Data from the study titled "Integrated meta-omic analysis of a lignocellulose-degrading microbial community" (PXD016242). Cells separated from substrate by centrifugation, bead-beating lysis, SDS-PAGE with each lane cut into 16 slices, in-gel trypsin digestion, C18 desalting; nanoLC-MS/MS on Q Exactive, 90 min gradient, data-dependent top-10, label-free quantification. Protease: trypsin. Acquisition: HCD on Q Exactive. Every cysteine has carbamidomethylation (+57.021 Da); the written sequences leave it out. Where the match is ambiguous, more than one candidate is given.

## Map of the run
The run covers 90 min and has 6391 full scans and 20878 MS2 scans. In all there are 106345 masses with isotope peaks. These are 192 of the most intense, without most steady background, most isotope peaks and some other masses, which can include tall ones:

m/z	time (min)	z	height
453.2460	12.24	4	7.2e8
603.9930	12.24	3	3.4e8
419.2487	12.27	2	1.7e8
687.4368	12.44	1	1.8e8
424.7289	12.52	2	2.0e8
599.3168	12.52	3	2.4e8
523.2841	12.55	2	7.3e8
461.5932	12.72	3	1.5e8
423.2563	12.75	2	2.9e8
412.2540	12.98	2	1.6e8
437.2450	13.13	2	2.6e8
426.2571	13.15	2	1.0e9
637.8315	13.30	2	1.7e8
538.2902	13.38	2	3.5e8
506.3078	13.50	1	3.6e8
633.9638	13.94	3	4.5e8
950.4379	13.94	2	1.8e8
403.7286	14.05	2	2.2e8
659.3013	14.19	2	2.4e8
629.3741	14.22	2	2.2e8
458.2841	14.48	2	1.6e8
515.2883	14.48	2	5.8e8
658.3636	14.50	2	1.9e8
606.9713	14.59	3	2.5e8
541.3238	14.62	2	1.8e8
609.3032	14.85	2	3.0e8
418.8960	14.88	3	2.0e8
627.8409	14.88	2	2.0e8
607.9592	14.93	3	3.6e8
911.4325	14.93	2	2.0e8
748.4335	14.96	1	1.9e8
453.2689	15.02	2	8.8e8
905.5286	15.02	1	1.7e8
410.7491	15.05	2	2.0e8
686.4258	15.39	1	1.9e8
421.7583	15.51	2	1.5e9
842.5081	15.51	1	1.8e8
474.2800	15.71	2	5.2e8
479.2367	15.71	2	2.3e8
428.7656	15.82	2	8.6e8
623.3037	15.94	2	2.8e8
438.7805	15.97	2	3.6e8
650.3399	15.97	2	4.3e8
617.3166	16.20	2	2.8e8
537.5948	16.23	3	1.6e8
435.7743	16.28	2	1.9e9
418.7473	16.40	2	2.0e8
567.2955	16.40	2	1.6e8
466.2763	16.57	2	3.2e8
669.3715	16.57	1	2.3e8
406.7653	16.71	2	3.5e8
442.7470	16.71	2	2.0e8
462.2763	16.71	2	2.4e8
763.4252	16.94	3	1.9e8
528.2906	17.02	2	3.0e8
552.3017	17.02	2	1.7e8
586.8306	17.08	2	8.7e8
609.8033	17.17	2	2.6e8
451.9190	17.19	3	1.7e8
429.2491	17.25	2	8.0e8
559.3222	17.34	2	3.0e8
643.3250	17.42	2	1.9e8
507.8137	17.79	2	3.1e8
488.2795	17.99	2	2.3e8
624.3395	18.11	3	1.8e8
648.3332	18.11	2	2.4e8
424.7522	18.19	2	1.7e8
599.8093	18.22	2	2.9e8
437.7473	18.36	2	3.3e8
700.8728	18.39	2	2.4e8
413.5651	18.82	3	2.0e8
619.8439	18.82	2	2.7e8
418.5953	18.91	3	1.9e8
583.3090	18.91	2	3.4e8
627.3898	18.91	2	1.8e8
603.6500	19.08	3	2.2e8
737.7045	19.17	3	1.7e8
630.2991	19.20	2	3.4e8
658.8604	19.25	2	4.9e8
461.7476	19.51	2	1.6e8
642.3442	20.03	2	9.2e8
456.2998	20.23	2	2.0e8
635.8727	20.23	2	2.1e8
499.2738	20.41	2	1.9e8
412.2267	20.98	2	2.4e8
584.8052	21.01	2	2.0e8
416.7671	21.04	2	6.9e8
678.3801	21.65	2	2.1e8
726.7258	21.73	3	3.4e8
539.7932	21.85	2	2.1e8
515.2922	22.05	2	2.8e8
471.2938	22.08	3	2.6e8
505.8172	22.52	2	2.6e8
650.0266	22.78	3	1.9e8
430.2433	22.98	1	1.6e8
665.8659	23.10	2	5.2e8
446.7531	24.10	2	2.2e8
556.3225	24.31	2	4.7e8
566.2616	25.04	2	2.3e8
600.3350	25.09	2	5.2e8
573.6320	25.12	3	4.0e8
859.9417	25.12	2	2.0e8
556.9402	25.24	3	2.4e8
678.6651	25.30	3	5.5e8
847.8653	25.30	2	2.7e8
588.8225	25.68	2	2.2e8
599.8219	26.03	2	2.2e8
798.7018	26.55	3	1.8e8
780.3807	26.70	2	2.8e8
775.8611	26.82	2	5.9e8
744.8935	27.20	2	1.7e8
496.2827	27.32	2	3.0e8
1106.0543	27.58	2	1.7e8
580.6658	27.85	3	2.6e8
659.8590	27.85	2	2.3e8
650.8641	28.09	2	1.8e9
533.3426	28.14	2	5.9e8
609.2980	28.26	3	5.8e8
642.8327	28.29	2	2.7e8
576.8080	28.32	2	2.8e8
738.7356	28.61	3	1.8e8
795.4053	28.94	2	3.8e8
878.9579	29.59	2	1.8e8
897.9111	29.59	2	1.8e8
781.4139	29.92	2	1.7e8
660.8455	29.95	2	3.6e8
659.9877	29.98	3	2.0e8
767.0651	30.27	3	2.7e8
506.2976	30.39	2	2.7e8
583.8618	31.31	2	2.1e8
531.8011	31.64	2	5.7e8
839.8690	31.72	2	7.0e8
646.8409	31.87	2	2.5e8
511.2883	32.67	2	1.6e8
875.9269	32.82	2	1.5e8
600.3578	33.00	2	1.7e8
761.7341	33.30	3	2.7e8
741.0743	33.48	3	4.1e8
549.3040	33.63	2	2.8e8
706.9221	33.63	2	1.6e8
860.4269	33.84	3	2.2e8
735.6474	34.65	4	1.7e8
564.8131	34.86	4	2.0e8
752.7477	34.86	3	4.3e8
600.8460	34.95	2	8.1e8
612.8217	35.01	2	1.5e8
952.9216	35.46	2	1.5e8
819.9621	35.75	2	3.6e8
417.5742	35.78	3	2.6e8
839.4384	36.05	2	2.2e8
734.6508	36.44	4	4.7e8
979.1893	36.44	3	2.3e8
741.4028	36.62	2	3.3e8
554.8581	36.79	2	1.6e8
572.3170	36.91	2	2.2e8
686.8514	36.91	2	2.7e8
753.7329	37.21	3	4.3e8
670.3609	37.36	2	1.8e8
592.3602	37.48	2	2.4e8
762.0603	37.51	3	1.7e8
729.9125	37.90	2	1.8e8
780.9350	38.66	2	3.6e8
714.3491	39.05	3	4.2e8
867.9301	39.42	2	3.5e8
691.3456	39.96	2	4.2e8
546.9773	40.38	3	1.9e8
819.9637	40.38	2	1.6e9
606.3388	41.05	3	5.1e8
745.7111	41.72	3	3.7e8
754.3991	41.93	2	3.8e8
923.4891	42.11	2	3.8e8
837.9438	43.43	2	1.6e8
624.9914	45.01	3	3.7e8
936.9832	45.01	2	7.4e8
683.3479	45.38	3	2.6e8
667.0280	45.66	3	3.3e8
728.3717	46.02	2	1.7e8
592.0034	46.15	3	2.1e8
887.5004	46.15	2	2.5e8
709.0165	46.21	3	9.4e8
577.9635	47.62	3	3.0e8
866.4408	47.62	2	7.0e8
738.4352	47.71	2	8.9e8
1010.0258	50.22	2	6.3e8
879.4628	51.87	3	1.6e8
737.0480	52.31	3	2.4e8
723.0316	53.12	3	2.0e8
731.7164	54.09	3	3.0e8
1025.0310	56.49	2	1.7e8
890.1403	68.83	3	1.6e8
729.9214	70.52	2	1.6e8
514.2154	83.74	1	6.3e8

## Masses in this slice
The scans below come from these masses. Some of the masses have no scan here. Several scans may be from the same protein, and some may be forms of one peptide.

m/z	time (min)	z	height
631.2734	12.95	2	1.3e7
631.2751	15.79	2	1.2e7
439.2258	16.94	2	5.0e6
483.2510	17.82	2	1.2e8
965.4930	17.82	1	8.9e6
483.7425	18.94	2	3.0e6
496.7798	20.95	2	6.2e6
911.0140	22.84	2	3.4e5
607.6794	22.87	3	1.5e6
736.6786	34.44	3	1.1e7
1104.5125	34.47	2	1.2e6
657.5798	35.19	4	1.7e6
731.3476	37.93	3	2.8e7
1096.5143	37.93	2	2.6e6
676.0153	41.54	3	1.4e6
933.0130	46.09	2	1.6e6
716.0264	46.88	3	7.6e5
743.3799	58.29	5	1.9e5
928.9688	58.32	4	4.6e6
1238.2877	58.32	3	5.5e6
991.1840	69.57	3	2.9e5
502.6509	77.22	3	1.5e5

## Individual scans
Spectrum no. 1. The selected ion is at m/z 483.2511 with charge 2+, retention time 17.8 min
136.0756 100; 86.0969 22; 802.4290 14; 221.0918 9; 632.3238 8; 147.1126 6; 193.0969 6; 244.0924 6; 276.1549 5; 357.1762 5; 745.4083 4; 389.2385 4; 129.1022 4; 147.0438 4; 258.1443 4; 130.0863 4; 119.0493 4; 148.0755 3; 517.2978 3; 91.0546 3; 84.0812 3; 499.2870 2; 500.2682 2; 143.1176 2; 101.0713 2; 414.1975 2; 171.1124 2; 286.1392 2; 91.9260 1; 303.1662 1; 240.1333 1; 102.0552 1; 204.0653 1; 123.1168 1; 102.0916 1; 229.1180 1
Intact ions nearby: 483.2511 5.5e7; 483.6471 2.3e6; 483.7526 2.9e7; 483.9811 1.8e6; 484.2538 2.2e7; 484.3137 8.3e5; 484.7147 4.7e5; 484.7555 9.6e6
Candidate: YGLDQLEK
Confidence in the match: 0.99
Protein: Aminotransferase (COPRO5265_1194, B5Y9Q5, Coprothermobacter proteolyticus)
Peak labels: y1+ +K at 147.11; y2+ +E at 276.15; y3+ +L at 389.24; y4+ +Q at 517.30; y5+ +D at 632.32; y6+ +L at 745.41; y7+ +G at 802.43; b2+ +YG at 221.09; y1-H2O+ at 129.10; y1-NH3+ at 130.09; y2-H2O+ at 258.14; y4-H2O+ at 499.29; y4-NH3+ at 500.27; a2+ at 193.10; int(GL-CO) at 143.12; int(GL) at 171.11; int(LD) at 229.12; int(DQ) at 244.09; int(GLD) at 286.14; int(LDQ) at 357.18; int(GLDQ) at 414.20; Imm-K-NH3 at 84.08; Imm-L/I at 86.10; Imm-Q at 101.07; Imm-E at 102.06; Imm-Y at 136.08

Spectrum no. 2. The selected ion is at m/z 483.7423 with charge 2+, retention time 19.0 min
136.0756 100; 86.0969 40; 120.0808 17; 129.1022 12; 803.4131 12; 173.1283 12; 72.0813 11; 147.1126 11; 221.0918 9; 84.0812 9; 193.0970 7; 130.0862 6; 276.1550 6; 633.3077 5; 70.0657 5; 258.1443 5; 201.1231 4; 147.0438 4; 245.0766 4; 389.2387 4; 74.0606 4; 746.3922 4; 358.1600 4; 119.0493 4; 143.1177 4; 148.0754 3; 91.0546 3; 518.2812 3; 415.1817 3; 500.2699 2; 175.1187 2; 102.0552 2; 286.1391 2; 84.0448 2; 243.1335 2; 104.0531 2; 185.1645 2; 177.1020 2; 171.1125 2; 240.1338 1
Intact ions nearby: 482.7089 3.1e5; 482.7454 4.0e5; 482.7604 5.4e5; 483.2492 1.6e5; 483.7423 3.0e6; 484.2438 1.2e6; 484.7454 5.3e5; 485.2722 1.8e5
Compared with scan 1, the neutral mass is about 0.98 Da heavier. The peaks in common include that scan's b2+, y1+, y2+ and y3+. Moved by the same mass: that scan's y4+ to 518.28, y5+ to 633.31, y6+ to 746.39, y7+ to 803.41.
Candidate: YGLDQ(+0.98)LEK
Confidence in the match: 0.99
Protein: Aminotransferase (COPRO5265_1194, B5Y9Q5, Coprothermobacter proteolyticus)
Peak labels: y1+ +K at 147.11; y2+ +E at 276.16; y3+ +L at 389.24; y4+ +Q(+0.98) at 518.28; y5+ +D at 633.31; y6+ +L at 746.39; y7+ +G at 803.41; b2+ +YG at 221.09; y1-H2O+ at 129.10; y1-NH3+ at 130.09; y2-H2O+ at 258.14; y4-H2O+ at 500.27; a2+ at 193.10; int(GL-CO) at 143.12; int(GL) at 171.11; int(Q(+0.98)L) at 243.13; int(DQ(+0.98)) at 245.08; int(GLD) at 286.14; int(LDQ(+0.98)) at 358.16; int(GLDQ(+0.98)) at 415.18; Imm-E-H2O at 84.04; Imm-K-NH3 at 84.08; Imm-L/I at 86.10; Imm-E at 102.06; Imm-Y at 136.08

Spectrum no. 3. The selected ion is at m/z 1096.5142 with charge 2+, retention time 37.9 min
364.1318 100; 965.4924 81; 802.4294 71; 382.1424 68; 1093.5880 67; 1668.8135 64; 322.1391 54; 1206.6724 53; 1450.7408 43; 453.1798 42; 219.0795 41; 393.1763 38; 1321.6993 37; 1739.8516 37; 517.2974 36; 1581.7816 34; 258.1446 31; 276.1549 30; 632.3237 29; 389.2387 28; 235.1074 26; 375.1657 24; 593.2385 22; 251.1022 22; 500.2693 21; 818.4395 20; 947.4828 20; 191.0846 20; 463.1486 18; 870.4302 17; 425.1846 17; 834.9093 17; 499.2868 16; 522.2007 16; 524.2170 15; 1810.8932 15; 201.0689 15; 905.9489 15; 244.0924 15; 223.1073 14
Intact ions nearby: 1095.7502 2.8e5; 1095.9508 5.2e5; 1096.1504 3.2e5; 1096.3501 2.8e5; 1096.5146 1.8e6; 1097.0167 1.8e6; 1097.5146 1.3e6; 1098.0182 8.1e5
Compared with scan 1, the neutral mass is about 1226.53 Da heavier. The peaks in common include scan 1's y2+, y3+, y4+, y5+ and y7+.
Candidate: MSYAASMEDIKYGLDQLEK
Confidence in the match: 0.99
Protein: Aminotransferase (COPRO5265_1194, B5Y9Q5, Coprothermobacter proteolyticus)
Peak labels: y2+ +EK at 276.15; y3+ +L at 389.24; y4+ +Q at 517.30; y5+ +D at 632.32; y7+ +GL at 802.43; y8+ +Y at 965.49; y9+ +K at 1093.59; y10+ +I at 1206.67; y11+ +D at 1321.70; y12+ +E at 1450.74; y13+ +M at 1581.78; y14+ +S at 1668.81; y14++ at 834.91; y15+ +A at 1739.85; y15++ at 870.43; y16+ +A at 1810.89; y16++ at 905.95; b2+ +MS at 219.08; b3+ +Y at 382.14; b4+ +A at 453.18; b5+ +A at 524.22; y2-H2O+ at 258.14; y4-H2O+ at 499.29; y4-NH3+ at 500.27; y8-H2O+ at 947.48; b2-H2O+ at 201.07; b3-H2O+ at 364.13; b6-H2O+ at 593.24; a2+ at 191.08; a4+ at 425.18; int(SY-CO) at 223.11; int(YA) at 235.11; int(DQ) at 244.09; int(SY) at 251.10; int(SYA) at 322.14; int(SYAA) at 393.18; int(SMED) at 463.15

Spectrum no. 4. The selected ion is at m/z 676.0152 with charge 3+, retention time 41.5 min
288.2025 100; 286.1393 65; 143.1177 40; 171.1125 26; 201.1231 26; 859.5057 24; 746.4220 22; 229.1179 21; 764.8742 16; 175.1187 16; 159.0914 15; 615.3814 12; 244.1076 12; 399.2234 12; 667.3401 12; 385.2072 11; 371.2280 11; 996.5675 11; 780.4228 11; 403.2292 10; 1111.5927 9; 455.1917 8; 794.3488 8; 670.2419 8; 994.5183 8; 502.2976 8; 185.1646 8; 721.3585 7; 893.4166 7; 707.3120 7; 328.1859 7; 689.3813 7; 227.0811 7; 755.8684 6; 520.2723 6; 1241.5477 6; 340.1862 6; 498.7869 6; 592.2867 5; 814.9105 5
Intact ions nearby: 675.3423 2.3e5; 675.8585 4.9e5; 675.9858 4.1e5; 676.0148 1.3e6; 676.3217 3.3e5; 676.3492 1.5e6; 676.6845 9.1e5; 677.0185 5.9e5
Candidate: GIDLVSGGTDNHLMLVDLR with an M+1 precursor
Confidence in the match: 0.90
Protein: Serine hydroxymethyltransferase (glyA, A3DEB1, Acetivibrio thermocellus)
Peak labels: y1+ +R at 175.12; y2+ +L at 288.20; y3+ +D at 403.23; y4+ +V at 502.30; y5+ +L at 615.38; y6+ +M at 746.42; y7+ +L at 859.51; y8+ +H at 996.57; y8++ at 498.79; b2+ +GI at 171.11; b3+ +D at 286.14; b4+ +L at 399.22; y14-NH3++ at 755.87; a2+ at 143.12; a4+ at 371.23; int(ID-CO) at 201.12; int(ID) at 229.12; int(DLV) at 328.19

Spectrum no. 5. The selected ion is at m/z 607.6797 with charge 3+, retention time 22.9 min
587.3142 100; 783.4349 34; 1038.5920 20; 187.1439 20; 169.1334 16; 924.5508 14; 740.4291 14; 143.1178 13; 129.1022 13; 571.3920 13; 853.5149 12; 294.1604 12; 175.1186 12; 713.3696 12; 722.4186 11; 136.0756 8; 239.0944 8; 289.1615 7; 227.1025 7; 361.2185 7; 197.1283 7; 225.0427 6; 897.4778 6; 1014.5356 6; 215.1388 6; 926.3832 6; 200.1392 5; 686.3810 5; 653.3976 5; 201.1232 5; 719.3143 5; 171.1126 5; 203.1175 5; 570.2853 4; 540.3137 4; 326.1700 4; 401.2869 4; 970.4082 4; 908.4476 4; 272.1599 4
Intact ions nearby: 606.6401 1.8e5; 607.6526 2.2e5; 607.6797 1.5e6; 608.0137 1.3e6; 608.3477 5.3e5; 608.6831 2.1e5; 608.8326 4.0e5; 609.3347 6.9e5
Candidate: KPNTVLSLANPVPEVSR
Confidence in the match: 0.99
Protein: Malate oxidoreductase (COPRO5265_0583, B5Y841, Coprothermobacter proteolyticus)
Peak labels: y1+ +R at 175.12; y3+ +VS at 361.22; y5+ +PE at 587.31; y5++ at 294.16; y6+ +V at 686.38; y7+ +P at 783.43; y8+ +N at 897.48; b5+ at 540.31; b6+ +L at 653.40; b7+ +S at 740.43; b8+ +L at 853.51; b9+ +A at 924.55; b10+ +N at 1038.59; y5-NH3+ at 570.29; b7-H2O+ at 722.42; int(PV-CO) at 169.13; int(PV) at 197.13; int(TV) at 201.12; int(PE) at 227.10; int(SLA) at 272.16; int(VPE) at 326.17

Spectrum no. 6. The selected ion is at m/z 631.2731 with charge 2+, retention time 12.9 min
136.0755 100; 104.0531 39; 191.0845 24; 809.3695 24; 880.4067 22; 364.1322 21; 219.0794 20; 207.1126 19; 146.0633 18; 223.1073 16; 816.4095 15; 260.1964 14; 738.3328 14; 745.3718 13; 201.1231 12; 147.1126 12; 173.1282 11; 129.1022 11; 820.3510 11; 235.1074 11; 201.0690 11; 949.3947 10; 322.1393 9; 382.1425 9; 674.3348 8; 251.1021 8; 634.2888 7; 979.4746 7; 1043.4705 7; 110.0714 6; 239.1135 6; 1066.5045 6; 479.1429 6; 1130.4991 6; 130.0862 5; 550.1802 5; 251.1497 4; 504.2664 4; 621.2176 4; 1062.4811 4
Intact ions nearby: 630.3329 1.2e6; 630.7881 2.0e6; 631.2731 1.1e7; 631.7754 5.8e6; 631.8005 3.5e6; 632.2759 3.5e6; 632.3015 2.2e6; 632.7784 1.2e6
Against scan 3, the neutral mass is about 930.48 Da lighter. Shared peaks include scan 3's b2+ and b3+. Shifted by that mass: that scan's y14+ to 738.33 (y6+ here), y15+ to 809.37 (y7+ here), y16+ to 880.41 (y8+ here).
Candidate: MSYAASM(+15.99)EDIK
Confidence in the match: 0.99
Protein: Aminotransferase (COPRO5265_1194, B5Y9Q5, Coprothermobacter proteolyticus)
Peak labels: y1+ +K at 147.11; y2+ +I at 260.20; y4+ +ED at 504.27; y6+ +SM(+15.99) at 738.33; y7+ +A at 809.37; y8+ +A at 880.41; y9+ +Y at 1043.47; y10+ +S at 1130.50; b2+ +MS at 219.08; b3+ +Y at 382.14; y1-H2O+ at 129.10; y1-NH3+ at 130.09; y6-CH4SO+ at 674.33; y7-CH4SO+ at 745.37; y8-CH4SO+ at 816.41; y9-CH4SO+ at 979.47; y10-CH4SO+ at 1066.50; b2-H2O+ at 201.07; b3-H2O+ at 364.13; a2+ at 191.08; int(YA-CO) at 207.11; int(SY-CO) at 223.11; int(YA) at 235.11; int(SY) at 251.10; int(SYA) at 322.14; int(SM(+15.99)ED) at 479.14; Imm-M at 104.05; Imm-Y at 136.08

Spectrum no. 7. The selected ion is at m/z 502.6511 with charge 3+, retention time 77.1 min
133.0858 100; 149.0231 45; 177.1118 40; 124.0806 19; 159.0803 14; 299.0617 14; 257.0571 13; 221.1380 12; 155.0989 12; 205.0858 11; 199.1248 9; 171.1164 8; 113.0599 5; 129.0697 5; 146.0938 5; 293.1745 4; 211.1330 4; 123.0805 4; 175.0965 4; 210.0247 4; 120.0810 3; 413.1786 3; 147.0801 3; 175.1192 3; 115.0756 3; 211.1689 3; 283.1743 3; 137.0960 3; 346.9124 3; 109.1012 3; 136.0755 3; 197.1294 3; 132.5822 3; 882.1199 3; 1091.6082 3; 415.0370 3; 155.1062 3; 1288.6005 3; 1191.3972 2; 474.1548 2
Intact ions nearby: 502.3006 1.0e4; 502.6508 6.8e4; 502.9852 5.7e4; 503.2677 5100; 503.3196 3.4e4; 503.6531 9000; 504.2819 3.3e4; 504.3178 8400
Candidate: unidentified

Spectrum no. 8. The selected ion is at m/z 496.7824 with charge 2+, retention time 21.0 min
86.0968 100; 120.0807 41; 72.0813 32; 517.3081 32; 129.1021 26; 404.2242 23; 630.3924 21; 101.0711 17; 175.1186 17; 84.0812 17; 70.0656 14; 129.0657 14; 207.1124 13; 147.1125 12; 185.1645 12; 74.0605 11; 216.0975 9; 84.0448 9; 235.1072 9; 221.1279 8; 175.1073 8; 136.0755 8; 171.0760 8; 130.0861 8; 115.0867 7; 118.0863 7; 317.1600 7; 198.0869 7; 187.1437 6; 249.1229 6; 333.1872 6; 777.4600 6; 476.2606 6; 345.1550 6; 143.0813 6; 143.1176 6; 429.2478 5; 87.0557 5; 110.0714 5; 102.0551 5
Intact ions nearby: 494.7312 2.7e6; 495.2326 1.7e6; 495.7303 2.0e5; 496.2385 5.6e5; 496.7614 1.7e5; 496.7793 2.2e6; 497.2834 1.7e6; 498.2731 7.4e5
Candidate: GASFLIAASR
Confidence in the match: 0.99
Protein: Malate oxidoreductase (COPRO5265_0583, B5Y841, Coprothermobacter proteolyticus)
Peak labels: y1+ +R at 175.12; y3+ +AS at 333.19; y4+ +A at 404.22; y5+ +I at 517.31; y6+ +L at 630.39; y7+ +F at 777.46; b2+ +GA at 129.07; b3+ +S at 216.10; b3-H2O+ at 198.09; b4-H2O+ at 345.16; a2+ at 101.07; int(AA-CO) at 115.09; int(AA) at 143.08; int(SF-CO) at 207.11; int(SF) at 235.11; Imm-L/I at 86.10; Imm-F at 120.08

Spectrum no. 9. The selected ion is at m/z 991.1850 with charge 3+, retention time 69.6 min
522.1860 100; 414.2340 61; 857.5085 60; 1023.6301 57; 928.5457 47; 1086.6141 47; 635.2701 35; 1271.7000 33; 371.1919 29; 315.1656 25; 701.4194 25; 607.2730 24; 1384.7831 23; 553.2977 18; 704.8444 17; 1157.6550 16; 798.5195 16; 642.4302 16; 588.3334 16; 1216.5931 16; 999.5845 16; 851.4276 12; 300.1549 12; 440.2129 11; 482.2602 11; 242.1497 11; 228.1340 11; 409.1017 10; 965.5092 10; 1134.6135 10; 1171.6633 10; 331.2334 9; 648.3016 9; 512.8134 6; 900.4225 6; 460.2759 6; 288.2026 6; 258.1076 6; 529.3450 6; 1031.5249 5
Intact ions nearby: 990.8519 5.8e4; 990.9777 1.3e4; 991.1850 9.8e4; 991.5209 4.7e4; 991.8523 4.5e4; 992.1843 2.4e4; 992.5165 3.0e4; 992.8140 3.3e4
Candidate: IPIIHDDM(+15.99)EGTGIIMLAAVLASSSMAGLK with an M+1 precursor
Confidence in the match: 0.30
Protein: Malate oxidoreductase (COPRO5265_0583, B5Y841, Coprothermobacter proteolyticus), if the peptide is right
Peak labels: y9+ at 851.43; y12+ +AVL at 1134.61; b12++ at 648.30; b13++ +I at 704.84

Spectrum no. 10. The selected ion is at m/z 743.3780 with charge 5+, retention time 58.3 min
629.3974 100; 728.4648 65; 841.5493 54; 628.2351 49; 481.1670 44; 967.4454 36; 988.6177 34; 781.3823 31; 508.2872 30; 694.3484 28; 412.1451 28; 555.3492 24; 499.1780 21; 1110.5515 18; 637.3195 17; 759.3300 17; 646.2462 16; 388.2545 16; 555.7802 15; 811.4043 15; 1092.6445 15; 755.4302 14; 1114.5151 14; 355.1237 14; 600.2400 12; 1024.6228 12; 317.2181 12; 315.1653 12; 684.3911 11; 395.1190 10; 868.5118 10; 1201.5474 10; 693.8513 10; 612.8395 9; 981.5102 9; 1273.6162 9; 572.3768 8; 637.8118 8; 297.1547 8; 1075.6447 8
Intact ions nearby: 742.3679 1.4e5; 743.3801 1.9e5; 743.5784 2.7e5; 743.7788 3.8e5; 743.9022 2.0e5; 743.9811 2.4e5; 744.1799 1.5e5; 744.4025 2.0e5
Candidate: LNRPSNEVAEYLLNEAGVAVLTGTSFGESGEGYLR
Confidence in the match: 0.90
Protein: Aminotransferase (COPRO5265_1194, B5Y9Q5, Coprothermobacter proteolyticus)
Peak labels: y4+ at 508.29; y6+ +GE at 694.35; y7+ +S at 781.38; y9+ +GE at 967.45; y10+ +F at 1114.52; y11+ +S at 1201.55; b7+ at 811.40; b9+ +VA at 981.51; b10+ +E at 1110.55; b10++ at 555.78; b11+ +Y at 1273.62; b12++ +L at 693.85

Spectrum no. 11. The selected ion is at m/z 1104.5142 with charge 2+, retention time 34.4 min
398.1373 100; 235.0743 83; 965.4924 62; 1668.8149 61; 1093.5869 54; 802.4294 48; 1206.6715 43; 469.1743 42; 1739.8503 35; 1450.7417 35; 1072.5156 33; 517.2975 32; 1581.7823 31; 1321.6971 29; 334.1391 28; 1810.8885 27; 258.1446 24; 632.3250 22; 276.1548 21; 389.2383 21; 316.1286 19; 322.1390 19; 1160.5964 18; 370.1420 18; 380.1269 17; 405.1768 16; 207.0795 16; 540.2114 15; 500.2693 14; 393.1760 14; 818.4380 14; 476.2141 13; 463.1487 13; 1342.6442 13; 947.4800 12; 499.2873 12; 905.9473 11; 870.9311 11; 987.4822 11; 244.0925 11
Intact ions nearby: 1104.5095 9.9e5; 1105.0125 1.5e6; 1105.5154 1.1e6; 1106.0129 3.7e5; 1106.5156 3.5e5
Against scan 3, this peptide measures about 16.00 Da heavier. Shared peaks include that scan's y10+, y11+, y12+, y13+, y14+, y15+, y16+ and y16++. Moved by the same mass: that scan's b2+ to 235.07, b3+ to 398.14, b4+ to 469.17, b5+ to 540.21.
Candidate: M(+15.99)SYAASMEDIKYGLDQLEK
Confidence in the match: 0.99
Protein: Aminotransferase (COPRO5265_1194, B5Y9Q5, Coprothermobacter proteolyticus)
Peak labels: y2+ +EK at 276.15; y3+ +L at 389.24; y4+ +Q at 517.30; y5+ +D at 632.33; y7+ +GL at 802.43; y8+ +Y at 965.49; y9+ +K at 1093.59; y10+ +I at 1206.67; y11+ +D at 1321.70; y12+ +E at 1450.74; y13+ +M at 1581.78; y14+ +S at 1668.81; y15+ +A at 1739.85; y16+ +A at 1810.89; y16++ at 905.95; y17++ +Y at 987.48; b2+ +M(+15.99)S at 235.07; b3+ +Y at 398.14; b4+ +A at 469.17; b5+ +A at 540.21; y2-H2O+ at 258.14; y4-H2O+ at 499.29; y4-NH3+ at 500.27; y8-H2O+ at 947.48; b3-CH4SO+ at 334.14; b3-H2O+ at 380.13; b4-CH4SO+ at 405.18; b5-CH4SO+ at 476.21; a2+ at 207.08; a3+ at 370.14; precursor-CH4SO++ at 1072.52; int(DQ) at 244.09; int(SYA) at 322.14; int(SYAA) at 393.18; int(SMED) at 463.15

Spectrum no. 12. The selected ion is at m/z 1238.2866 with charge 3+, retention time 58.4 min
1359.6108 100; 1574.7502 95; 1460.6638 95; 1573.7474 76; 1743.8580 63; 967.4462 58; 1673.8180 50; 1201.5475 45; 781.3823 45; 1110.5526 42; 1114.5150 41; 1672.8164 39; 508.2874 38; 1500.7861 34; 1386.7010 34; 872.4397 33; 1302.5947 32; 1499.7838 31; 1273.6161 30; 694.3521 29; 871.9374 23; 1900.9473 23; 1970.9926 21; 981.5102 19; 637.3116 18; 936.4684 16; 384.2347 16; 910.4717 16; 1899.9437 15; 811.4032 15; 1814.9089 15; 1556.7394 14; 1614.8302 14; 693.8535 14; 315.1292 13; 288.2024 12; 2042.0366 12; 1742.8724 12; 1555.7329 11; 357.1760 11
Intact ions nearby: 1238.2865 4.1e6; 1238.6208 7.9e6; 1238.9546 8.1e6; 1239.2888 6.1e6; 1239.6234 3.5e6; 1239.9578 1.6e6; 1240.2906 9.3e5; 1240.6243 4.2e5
Same neutral mass as scan 10, at another charge and at about the same time. Recurring here: that scan's b11+, b12++, y4+, y6+, y7+, y9+, y10+ and y11+.
Candidate: LNRPSNEVAEYLLNEAGVAVLTGTSFGESGEGYLR
Confidence in the match: 0.99
Protein: Aminotransferase (COPRO5265_1194, B5Y9Q5, Coprothermobacter proteolyticus)
Peak labels: y2+ +LR at 288.20; y4+ +GY at 508.29; y6+ +GE at 694.35; y7+ +S at 781.38; y9+ +GE at 967.45; y10+ +F at 1114.52; y11+ +S at 1201.55; y12+ +T at 1302.59; y13+ +G at 1359.61; y14+ +T at 1460.66; y15+ +L at 1573.75; y16+ +V at 1672.82; y17+ +A at 1743.86; y19+ +GV at 1899.94; y20+ +A at 1970.99; b3+ +LNR at 384.23; b7+ at 811.40; b8+ +V at 910.47; b9+ +A at 981.51; b10+ +E at 1110.55; b11+ +Y at 1273.62; b11++ at 637.31; b12+ +L at 1386.70; b12++ at 693.85; b13+ +L at 1499.78; b15+ +NE at 1742.87; b15++ at 871.94; y15-H2O+ at 1555.73; int(NEA) at 315.13; int(LNE) at 357.18; b15++ 13C at 872.44; b13+ 13C at 1500.79; y15-H2O+ 13C at 1556.74; y15+ 13C at 1574.75; y16+ 13C at 1673.82; y19+ 13C at 1900.95

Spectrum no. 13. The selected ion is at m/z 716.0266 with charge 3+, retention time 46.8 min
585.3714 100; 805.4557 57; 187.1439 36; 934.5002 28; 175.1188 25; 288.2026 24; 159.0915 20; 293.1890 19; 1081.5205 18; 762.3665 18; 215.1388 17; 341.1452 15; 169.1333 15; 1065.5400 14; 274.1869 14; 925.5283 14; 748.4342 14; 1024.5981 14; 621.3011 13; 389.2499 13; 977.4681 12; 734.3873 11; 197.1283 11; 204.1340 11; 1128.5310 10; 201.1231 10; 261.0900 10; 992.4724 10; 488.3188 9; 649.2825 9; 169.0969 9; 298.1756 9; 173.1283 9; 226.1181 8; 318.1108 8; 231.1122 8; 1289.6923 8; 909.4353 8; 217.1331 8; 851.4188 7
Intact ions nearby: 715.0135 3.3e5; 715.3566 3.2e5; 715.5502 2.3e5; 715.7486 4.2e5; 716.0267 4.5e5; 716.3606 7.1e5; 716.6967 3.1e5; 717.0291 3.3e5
Candidate: KDFEELFTAMEGYPVTIR
Confidence in the match: 0.90
Protein: Pyruvate, phosphate dikinase (Cthe_1308, A3DF11, Acetivibrio thermocellus)
Peak labels: y1+ +R at 175.12; y2+ +I at 288.20; y3+ +T at 389.25; y4+ +V at 488.32; y5+ +P at 585.37; y5++ at 293.19; y6+ +Y at 748.43; y7+ +G at 805.46; y8+ +E at 934.50; y9+ +M at 1065.54; b5+ at 649.28; b6+ +L at 762.37; b7+ +F at 909.44; b9+ +TA at 1081.52; b2-H2O+ at 226.12; b8-H2O+ at 992.47; b17-H2O++ at 977.47; int(PV-CO) at 169.13; int(VT-CO) at 173.13; int(TI-CO) at 187.14; int(PV) at 197.13; int(VT) at 201.12; int(TI) at 215.14; int(ME) at 261.09; int(PVT) at 298.18; int(MEG) at 318.11
Likely interfering peptide: LGMLRPSAVVFNELMSDIR [z=3] - y5+ at 621.30; y6+ at 734.39; b9+ at 925.53; b10+ at 1024.60

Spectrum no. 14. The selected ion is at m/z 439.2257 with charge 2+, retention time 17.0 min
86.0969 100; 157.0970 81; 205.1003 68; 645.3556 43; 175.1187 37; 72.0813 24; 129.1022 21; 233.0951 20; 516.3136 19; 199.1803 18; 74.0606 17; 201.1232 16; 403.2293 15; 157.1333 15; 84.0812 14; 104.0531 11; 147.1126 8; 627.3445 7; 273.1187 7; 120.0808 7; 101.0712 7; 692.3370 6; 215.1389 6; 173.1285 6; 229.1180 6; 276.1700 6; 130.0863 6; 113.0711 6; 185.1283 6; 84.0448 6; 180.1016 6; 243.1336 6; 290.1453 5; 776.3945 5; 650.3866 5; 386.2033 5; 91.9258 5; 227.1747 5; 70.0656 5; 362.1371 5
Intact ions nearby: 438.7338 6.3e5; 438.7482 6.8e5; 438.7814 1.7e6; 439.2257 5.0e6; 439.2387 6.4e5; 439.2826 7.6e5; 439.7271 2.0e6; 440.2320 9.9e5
Candidate: TMELIDR
Confidence in the match: 0.75
Peak labels: y1+ +R at 175.12; y2+ +D at 290.15; y3+ +I at 403.23; y4+ +L at 516.31; y5+ +E at 645.36; y6+ +M at 776.39; b2+ +TM at 233.10; b3+ +E at 362.14; y2-NH3+ at 273.12; y3-NH3+ at 386.20; y5-H2O+ at 627.34; a1+ at 74.06; a2+ at 205.10; int(LI-CO) at 199.18; int(ID-CO) at 201.12; int(EL-CO) at 215.14; int(LI) at 227.17; int(ID) at 229.12; int(EL) at 243.13; Imm-E-H2O at 84.04; Imm-L/I at 86.10; Imm-M at 104.05

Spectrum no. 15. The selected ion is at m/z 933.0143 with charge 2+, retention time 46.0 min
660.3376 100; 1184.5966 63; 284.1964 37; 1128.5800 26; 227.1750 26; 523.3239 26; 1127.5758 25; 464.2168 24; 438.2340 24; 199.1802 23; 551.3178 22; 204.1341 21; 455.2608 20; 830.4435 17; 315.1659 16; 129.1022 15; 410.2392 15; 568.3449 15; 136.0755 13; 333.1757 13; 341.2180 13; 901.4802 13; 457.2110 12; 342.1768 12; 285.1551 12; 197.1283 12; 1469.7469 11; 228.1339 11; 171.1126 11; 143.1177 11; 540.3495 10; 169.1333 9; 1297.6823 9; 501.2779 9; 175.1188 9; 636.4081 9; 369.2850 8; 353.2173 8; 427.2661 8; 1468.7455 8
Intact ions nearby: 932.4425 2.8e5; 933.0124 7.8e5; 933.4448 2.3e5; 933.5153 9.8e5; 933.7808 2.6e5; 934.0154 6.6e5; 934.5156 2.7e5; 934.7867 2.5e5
Candidate: ILGLGNIGPEAGLPVMEGK
Confidence in the match: 0.99
Protein: Malate oxidoreductase (COPRO5265_0583, B5Y841, Coprothermobacter proteolyticus)
Peak labels: y2+ +GK at 204.13; y3+ +E at 333.18; y4+ +M at 464.22; y6+ +PV at 660.34; y8+ +GL at 830.44; y9+ +A at 901.48; y11+ +PE at 1127.58; y12+ +G at 1184.60; y13+ +I at 1297.68; y15+ +GN at 1468.75; b2+ +IL at 227.18; b3+ +G at 284.20; b6+ +LGN at 568.34; y1-H2O+ at 129.10; y3-H2O+ at 315.17; b6-NH3+ at 551.32; a2+ at 199.18; a6+ at 540.35; int(LG-CO) at 143.12; int(PV-CO) at 169.13; int(LG) at 171.11; int(PV) at 197.13; int(NI) at 228.13; int(LGN) at 285.16; int(LGLG) at 341.22; int(GLGN) at 342.18; int(PVME) at 457.21; y11+ 13C at 1128.58; y15+ 13C at 1469.75

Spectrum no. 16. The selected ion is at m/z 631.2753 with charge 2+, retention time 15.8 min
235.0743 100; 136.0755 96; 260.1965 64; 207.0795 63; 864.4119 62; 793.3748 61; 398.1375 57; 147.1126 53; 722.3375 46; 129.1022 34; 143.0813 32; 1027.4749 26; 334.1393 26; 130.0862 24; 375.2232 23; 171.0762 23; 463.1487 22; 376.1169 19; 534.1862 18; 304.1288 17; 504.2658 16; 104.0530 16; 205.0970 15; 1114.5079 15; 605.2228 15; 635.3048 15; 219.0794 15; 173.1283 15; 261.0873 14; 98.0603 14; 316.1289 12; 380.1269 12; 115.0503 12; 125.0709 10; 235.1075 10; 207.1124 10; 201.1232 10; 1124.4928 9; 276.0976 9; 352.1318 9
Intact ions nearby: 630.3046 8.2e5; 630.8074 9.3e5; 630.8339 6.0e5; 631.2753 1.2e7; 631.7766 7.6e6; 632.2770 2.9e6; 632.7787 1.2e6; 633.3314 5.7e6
The same precursor as scan 6, but 3 min later. A modification may sit on another residue here, which would move the fragments between the two sites. The peaks in common include scan 6's y1+, y2+ and y4+.
Candidate: M(+15.99)SYAASMEDIK
Confidence in the match: 0.99
Protein: Aminotransferase (COPRO5265_1194, B5Y9Q5, Coprothermobacter proteolyticus)
Peak labels: y1+ +K at 147.11; y2+ +I at 260.20; y3+ +D at 375.22; y4+ +E at 504.27; y5+ +M at 635.30; y6+ +S at 722.34; y7+ +A at 793.37; y8+ +A at 864.41; y9+ +Y at 1027.47; y10+ +S at 1114.51; b2+ +M(+15.99)S at 235.07; b3+ +Y at 398.14; y1-H2O+ at 129.10; y1-NH3+ at 130.09; b2-CH4SO+ at 171.08; b3-CH4SO+ at 334.14; b3-H2O+ at 380.13; a2+ at 207.08; int(AA) at 143.08; int(YA-CO) at 207.11; int(SM) at 219.08; int(YA) at 235.11; int(MED) at 376.12; int(SMED) at 463.15; Imm-M at 104.05; Imm-Y at 136.08

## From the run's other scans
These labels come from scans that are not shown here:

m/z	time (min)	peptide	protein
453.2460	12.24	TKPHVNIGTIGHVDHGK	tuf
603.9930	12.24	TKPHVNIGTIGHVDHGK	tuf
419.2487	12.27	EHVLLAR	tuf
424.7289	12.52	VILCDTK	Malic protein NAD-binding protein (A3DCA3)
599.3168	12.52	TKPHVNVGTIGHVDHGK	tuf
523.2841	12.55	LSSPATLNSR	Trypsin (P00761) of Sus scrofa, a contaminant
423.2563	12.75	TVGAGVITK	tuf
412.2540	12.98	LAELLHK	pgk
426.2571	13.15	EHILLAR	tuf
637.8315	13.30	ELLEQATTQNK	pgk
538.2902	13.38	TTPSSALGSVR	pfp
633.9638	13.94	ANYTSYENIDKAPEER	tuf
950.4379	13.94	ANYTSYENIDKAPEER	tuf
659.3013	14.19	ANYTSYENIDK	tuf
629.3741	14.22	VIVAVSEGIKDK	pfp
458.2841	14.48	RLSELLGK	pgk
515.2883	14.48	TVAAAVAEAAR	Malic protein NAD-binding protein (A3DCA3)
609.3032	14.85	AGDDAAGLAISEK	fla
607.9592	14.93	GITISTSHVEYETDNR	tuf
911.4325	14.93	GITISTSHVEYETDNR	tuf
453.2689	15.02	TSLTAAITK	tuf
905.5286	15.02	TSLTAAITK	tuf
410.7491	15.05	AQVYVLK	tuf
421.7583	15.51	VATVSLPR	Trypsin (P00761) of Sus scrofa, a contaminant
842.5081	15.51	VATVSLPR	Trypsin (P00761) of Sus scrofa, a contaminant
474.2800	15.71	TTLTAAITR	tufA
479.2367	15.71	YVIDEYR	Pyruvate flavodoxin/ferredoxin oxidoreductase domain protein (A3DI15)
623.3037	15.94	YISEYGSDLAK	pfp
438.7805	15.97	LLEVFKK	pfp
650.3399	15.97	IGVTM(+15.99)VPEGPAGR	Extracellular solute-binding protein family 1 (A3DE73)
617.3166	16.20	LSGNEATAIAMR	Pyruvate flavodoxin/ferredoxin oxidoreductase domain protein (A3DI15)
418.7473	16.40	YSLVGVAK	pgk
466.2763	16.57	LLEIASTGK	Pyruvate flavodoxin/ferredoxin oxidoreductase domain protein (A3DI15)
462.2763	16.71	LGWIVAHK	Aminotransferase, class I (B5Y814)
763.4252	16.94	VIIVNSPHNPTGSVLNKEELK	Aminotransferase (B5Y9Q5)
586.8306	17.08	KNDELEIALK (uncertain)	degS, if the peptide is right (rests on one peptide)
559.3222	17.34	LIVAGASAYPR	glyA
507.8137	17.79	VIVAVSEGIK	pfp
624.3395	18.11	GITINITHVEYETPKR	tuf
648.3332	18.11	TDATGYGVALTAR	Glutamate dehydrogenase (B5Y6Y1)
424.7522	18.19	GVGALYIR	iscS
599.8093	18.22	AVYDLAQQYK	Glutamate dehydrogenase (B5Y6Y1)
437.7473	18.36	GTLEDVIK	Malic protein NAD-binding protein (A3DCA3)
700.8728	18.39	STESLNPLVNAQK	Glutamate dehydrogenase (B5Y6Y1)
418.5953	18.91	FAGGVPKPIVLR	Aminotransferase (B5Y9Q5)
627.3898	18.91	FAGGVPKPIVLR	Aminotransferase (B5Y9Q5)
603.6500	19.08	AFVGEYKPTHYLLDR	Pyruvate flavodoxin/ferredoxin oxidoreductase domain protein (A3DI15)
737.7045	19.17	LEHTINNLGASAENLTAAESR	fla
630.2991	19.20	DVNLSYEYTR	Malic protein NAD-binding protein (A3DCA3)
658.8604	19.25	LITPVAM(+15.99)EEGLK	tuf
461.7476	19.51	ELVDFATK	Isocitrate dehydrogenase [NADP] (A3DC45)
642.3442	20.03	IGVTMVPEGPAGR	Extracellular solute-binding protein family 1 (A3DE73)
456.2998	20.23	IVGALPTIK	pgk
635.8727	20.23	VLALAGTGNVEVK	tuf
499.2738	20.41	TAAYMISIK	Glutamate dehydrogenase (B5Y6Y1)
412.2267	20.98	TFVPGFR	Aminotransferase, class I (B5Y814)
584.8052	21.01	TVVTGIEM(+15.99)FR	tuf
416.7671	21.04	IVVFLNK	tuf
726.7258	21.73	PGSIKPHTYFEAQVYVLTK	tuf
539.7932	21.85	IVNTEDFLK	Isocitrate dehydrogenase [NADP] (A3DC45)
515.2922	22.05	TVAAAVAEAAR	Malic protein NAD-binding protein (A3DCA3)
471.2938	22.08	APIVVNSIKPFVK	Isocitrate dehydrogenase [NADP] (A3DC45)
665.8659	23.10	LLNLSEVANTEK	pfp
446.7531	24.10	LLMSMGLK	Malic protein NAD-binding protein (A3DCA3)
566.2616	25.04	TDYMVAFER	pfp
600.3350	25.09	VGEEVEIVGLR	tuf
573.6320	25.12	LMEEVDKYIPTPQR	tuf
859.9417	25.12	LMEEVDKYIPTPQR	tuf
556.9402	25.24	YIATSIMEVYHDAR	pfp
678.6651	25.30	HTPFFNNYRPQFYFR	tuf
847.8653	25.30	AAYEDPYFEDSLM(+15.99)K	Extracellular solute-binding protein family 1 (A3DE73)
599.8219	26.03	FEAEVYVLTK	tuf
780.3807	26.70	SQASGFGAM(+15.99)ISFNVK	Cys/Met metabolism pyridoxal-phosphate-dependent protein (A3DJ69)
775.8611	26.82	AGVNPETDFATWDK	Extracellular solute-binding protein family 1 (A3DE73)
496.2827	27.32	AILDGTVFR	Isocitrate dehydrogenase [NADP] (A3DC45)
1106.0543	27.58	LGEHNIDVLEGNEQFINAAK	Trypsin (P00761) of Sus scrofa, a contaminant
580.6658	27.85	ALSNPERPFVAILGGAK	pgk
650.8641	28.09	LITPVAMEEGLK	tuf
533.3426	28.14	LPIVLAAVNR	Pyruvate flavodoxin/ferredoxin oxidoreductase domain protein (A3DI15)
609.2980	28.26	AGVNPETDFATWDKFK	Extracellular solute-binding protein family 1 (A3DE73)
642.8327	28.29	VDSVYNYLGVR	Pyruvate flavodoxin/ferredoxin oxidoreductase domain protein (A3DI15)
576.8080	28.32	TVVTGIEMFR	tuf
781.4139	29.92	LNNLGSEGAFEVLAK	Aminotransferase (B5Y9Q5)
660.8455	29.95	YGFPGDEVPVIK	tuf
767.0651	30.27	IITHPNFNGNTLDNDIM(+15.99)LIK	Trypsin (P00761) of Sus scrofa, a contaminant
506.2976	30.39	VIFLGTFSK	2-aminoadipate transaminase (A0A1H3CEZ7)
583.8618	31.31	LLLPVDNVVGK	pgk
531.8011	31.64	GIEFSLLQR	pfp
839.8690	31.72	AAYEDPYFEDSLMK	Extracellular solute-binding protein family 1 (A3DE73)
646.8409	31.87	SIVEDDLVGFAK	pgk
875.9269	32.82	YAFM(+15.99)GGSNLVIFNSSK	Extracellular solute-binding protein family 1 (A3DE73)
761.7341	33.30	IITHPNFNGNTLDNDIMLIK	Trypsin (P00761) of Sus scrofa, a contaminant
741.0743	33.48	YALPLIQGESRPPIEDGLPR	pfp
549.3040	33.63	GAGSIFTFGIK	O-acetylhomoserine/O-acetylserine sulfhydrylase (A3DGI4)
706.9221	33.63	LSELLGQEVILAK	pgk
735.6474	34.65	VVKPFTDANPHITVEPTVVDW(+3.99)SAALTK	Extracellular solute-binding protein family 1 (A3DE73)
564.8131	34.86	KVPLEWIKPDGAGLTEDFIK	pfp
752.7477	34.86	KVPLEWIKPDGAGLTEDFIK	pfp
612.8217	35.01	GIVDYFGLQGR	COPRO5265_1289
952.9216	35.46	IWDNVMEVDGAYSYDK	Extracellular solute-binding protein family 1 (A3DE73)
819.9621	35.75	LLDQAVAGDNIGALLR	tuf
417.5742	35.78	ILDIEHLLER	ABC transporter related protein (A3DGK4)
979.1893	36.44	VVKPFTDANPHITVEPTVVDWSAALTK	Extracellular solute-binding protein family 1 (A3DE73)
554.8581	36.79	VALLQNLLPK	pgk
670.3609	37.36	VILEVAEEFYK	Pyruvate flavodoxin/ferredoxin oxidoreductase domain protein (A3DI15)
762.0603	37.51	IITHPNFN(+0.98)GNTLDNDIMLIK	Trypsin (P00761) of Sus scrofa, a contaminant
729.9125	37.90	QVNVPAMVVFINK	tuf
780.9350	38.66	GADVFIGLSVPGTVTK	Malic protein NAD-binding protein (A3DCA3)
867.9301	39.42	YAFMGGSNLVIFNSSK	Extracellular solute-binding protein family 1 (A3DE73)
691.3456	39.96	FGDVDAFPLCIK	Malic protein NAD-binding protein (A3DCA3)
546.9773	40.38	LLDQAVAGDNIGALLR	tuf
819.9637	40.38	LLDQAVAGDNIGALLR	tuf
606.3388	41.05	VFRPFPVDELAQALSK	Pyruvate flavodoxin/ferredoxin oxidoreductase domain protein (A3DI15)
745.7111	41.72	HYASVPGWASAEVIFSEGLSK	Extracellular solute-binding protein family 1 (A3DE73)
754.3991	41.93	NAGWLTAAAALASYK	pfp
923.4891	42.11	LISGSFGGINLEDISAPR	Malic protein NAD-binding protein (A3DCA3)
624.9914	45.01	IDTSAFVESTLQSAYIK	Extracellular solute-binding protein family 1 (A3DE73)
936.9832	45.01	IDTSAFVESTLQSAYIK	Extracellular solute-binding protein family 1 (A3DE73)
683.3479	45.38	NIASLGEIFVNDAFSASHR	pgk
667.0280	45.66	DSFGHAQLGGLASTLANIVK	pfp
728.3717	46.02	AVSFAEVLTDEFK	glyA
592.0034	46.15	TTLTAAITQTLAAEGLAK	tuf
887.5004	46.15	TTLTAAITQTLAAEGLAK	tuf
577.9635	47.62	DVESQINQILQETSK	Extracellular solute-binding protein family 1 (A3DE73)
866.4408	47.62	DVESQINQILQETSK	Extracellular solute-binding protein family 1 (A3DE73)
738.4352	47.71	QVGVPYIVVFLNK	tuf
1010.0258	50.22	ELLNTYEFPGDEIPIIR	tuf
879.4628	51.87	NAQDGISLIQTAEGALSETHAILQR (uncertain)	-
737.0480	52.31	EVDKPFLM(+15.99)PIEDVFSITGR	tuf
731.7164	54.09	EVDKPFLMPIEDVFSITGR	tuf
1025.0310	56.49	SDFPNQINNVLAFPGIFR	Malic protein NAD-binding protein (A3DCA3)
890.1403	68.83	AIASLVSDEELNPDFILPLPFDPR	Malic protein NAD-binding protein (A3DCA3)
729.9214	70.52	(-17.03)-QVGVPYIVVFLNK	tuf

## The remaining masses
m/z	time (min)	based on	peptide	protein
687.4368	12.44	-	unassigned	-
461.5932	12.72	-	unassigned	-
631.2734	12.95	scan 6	MSYAASM(+15.99)EDIK	Aminotransferase (B5Y9Q5)
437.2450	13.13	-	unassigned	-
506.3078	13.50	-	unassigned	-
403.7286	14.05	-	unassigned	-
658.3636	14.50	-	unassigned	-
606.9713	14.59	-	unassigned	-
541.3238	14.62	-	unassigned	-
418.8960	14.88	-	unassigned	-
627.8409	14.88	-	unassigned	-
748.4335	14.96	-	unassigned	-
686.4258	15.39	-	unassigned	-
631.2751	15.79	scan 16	M(+15.99)SYAASMEDIK	Aminotransferase (B5Y9Q5)
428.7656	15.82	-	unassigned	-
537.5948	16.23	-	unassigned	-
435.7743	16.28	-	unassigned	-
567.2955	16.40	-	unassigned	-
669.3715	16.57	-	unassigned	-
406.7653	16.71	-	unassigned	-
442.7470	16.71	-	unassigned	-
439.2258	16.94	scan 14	TMELIDR (uncertain)	-
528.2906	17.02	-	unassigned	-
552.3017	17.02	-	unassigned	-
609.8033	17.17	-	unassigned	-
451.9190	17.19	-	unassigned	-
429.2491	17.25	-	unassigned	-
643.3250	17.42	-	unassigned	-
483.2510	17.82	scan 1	YGLDQLEK	Aminotransferase (B5Y9Q5)
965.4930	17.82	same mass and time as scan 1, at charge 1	YGLDQLEK	Aminotransferase (B5Y9Q5)
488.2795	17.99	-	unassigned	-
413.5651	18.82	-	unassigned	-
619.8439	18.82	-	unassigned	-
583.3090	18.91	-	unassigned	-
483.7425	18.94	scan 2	YGLDQ(+0.98)LEK	Aminotransferase (B5Y9Q5)
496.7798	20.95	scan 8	GASFLIAASR	Malate oxidoreductase (B5Y841)
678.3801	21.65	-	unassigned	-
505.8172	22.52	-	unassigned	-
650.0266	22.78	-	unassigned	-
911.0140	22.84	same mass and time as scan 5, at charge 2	KPNTVLSLANPVPEVSR	Malate oxidoreductase (B5Y841)
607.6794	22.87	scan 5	KPNTVLSLANPVPEVSR	Malate oxidoreductase (B5Y841)
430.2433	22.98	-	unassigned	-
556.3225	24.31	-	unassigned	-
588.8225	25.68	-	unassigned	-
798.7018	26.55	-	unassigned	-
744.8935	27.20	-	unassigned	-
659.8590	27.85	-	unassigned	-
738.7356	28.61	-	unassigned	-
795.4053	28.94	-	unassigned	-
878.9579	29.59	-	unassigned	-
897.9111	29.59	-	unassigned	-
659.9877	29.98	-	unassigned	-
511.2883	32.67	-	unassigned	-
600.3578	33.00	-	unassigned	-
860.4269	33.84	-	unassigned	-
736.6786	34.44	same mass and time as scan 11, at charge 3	M(+15.99)SYAASMEDIKYGLDQLEK	Aminotransferase (B5Y9Q5)
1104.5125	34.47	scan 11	M(+15.99)SYAASMEDIKYGLDQLEK	Aminotransferase (B5Y9Q5)
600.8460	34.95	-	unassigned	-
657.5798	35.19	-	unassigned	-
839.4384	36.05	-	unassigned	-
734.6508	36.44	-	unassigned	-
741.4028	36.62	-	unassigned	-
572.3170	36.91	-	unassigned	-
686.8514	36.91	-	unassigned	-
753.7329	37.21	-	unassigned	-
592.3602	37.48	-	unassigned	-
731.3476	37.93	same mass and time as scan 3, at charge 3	MSYAASMEDIKYGLDQLEK	Aminotransferase (B5Y9Q5)
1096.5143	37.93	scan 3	MSYAASMEDIKYGLDQLEK	Aminotransferase (B5Y9Q5)
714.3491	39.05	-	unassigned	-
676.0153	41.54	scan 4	GIDLVSGGTDNHLMLVDLR with an M+1 precursor	glyA
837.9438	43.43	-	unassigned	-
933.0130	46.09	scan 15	ILGLGNIGPEAGLPVMEGK	Malate oxidoreductase (B5Y841)
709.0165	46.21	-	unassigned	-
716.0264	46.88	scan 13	KDFEELFTAMEGYPVTIR	Pyruvate, phosphate dikinase (A3DF11)
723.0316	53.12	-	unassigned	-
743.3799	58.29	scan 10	LNRPSNEVAEYLLNEAGVAVLTGTSFGESGEGYLR	Aminotransferase (B5Y9Q5)
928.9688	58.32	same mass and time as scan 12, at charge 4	LNRPSNEVAEYLLNEAGVAVLTGTSFGESGEGYLR	Aminotransferase (B5Y9Q5)
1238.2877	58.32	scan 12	LNRPSNEVAEYLLNEAGVAVLTGTSFGESGEGYLR	Aminotransferase (B5Y9Q5)
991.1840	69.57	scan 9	IPIIHDDM(+15.99)EGTGIIMLAAVLASSSMAGLK with an M+1 precursor (only a guess)	Malate oxidoreductase (B5Y841), if the peptide is right
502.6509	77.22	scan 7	unassigned	-
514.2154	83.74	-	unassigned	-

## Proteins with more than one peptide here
- Scans 1, 2, 3, 6, 10, 11, 12 and 16: 4 peptides of Aminotransferase (COPRO5265_1194, B5Y9Q5, Coprothermobacter proteolyticus). These scans cover residues 331-384 of its 391 residues.
- Scans 5, 8 and 15: 3 peptides of Malate oxidoreductase (COPRO5265_0583, B5Y841, Coprothermobacter proteolyticus). These scans cover residues 69-87, 250-259 and 275-291 of its 399 residues. Scan 9 may belong here too.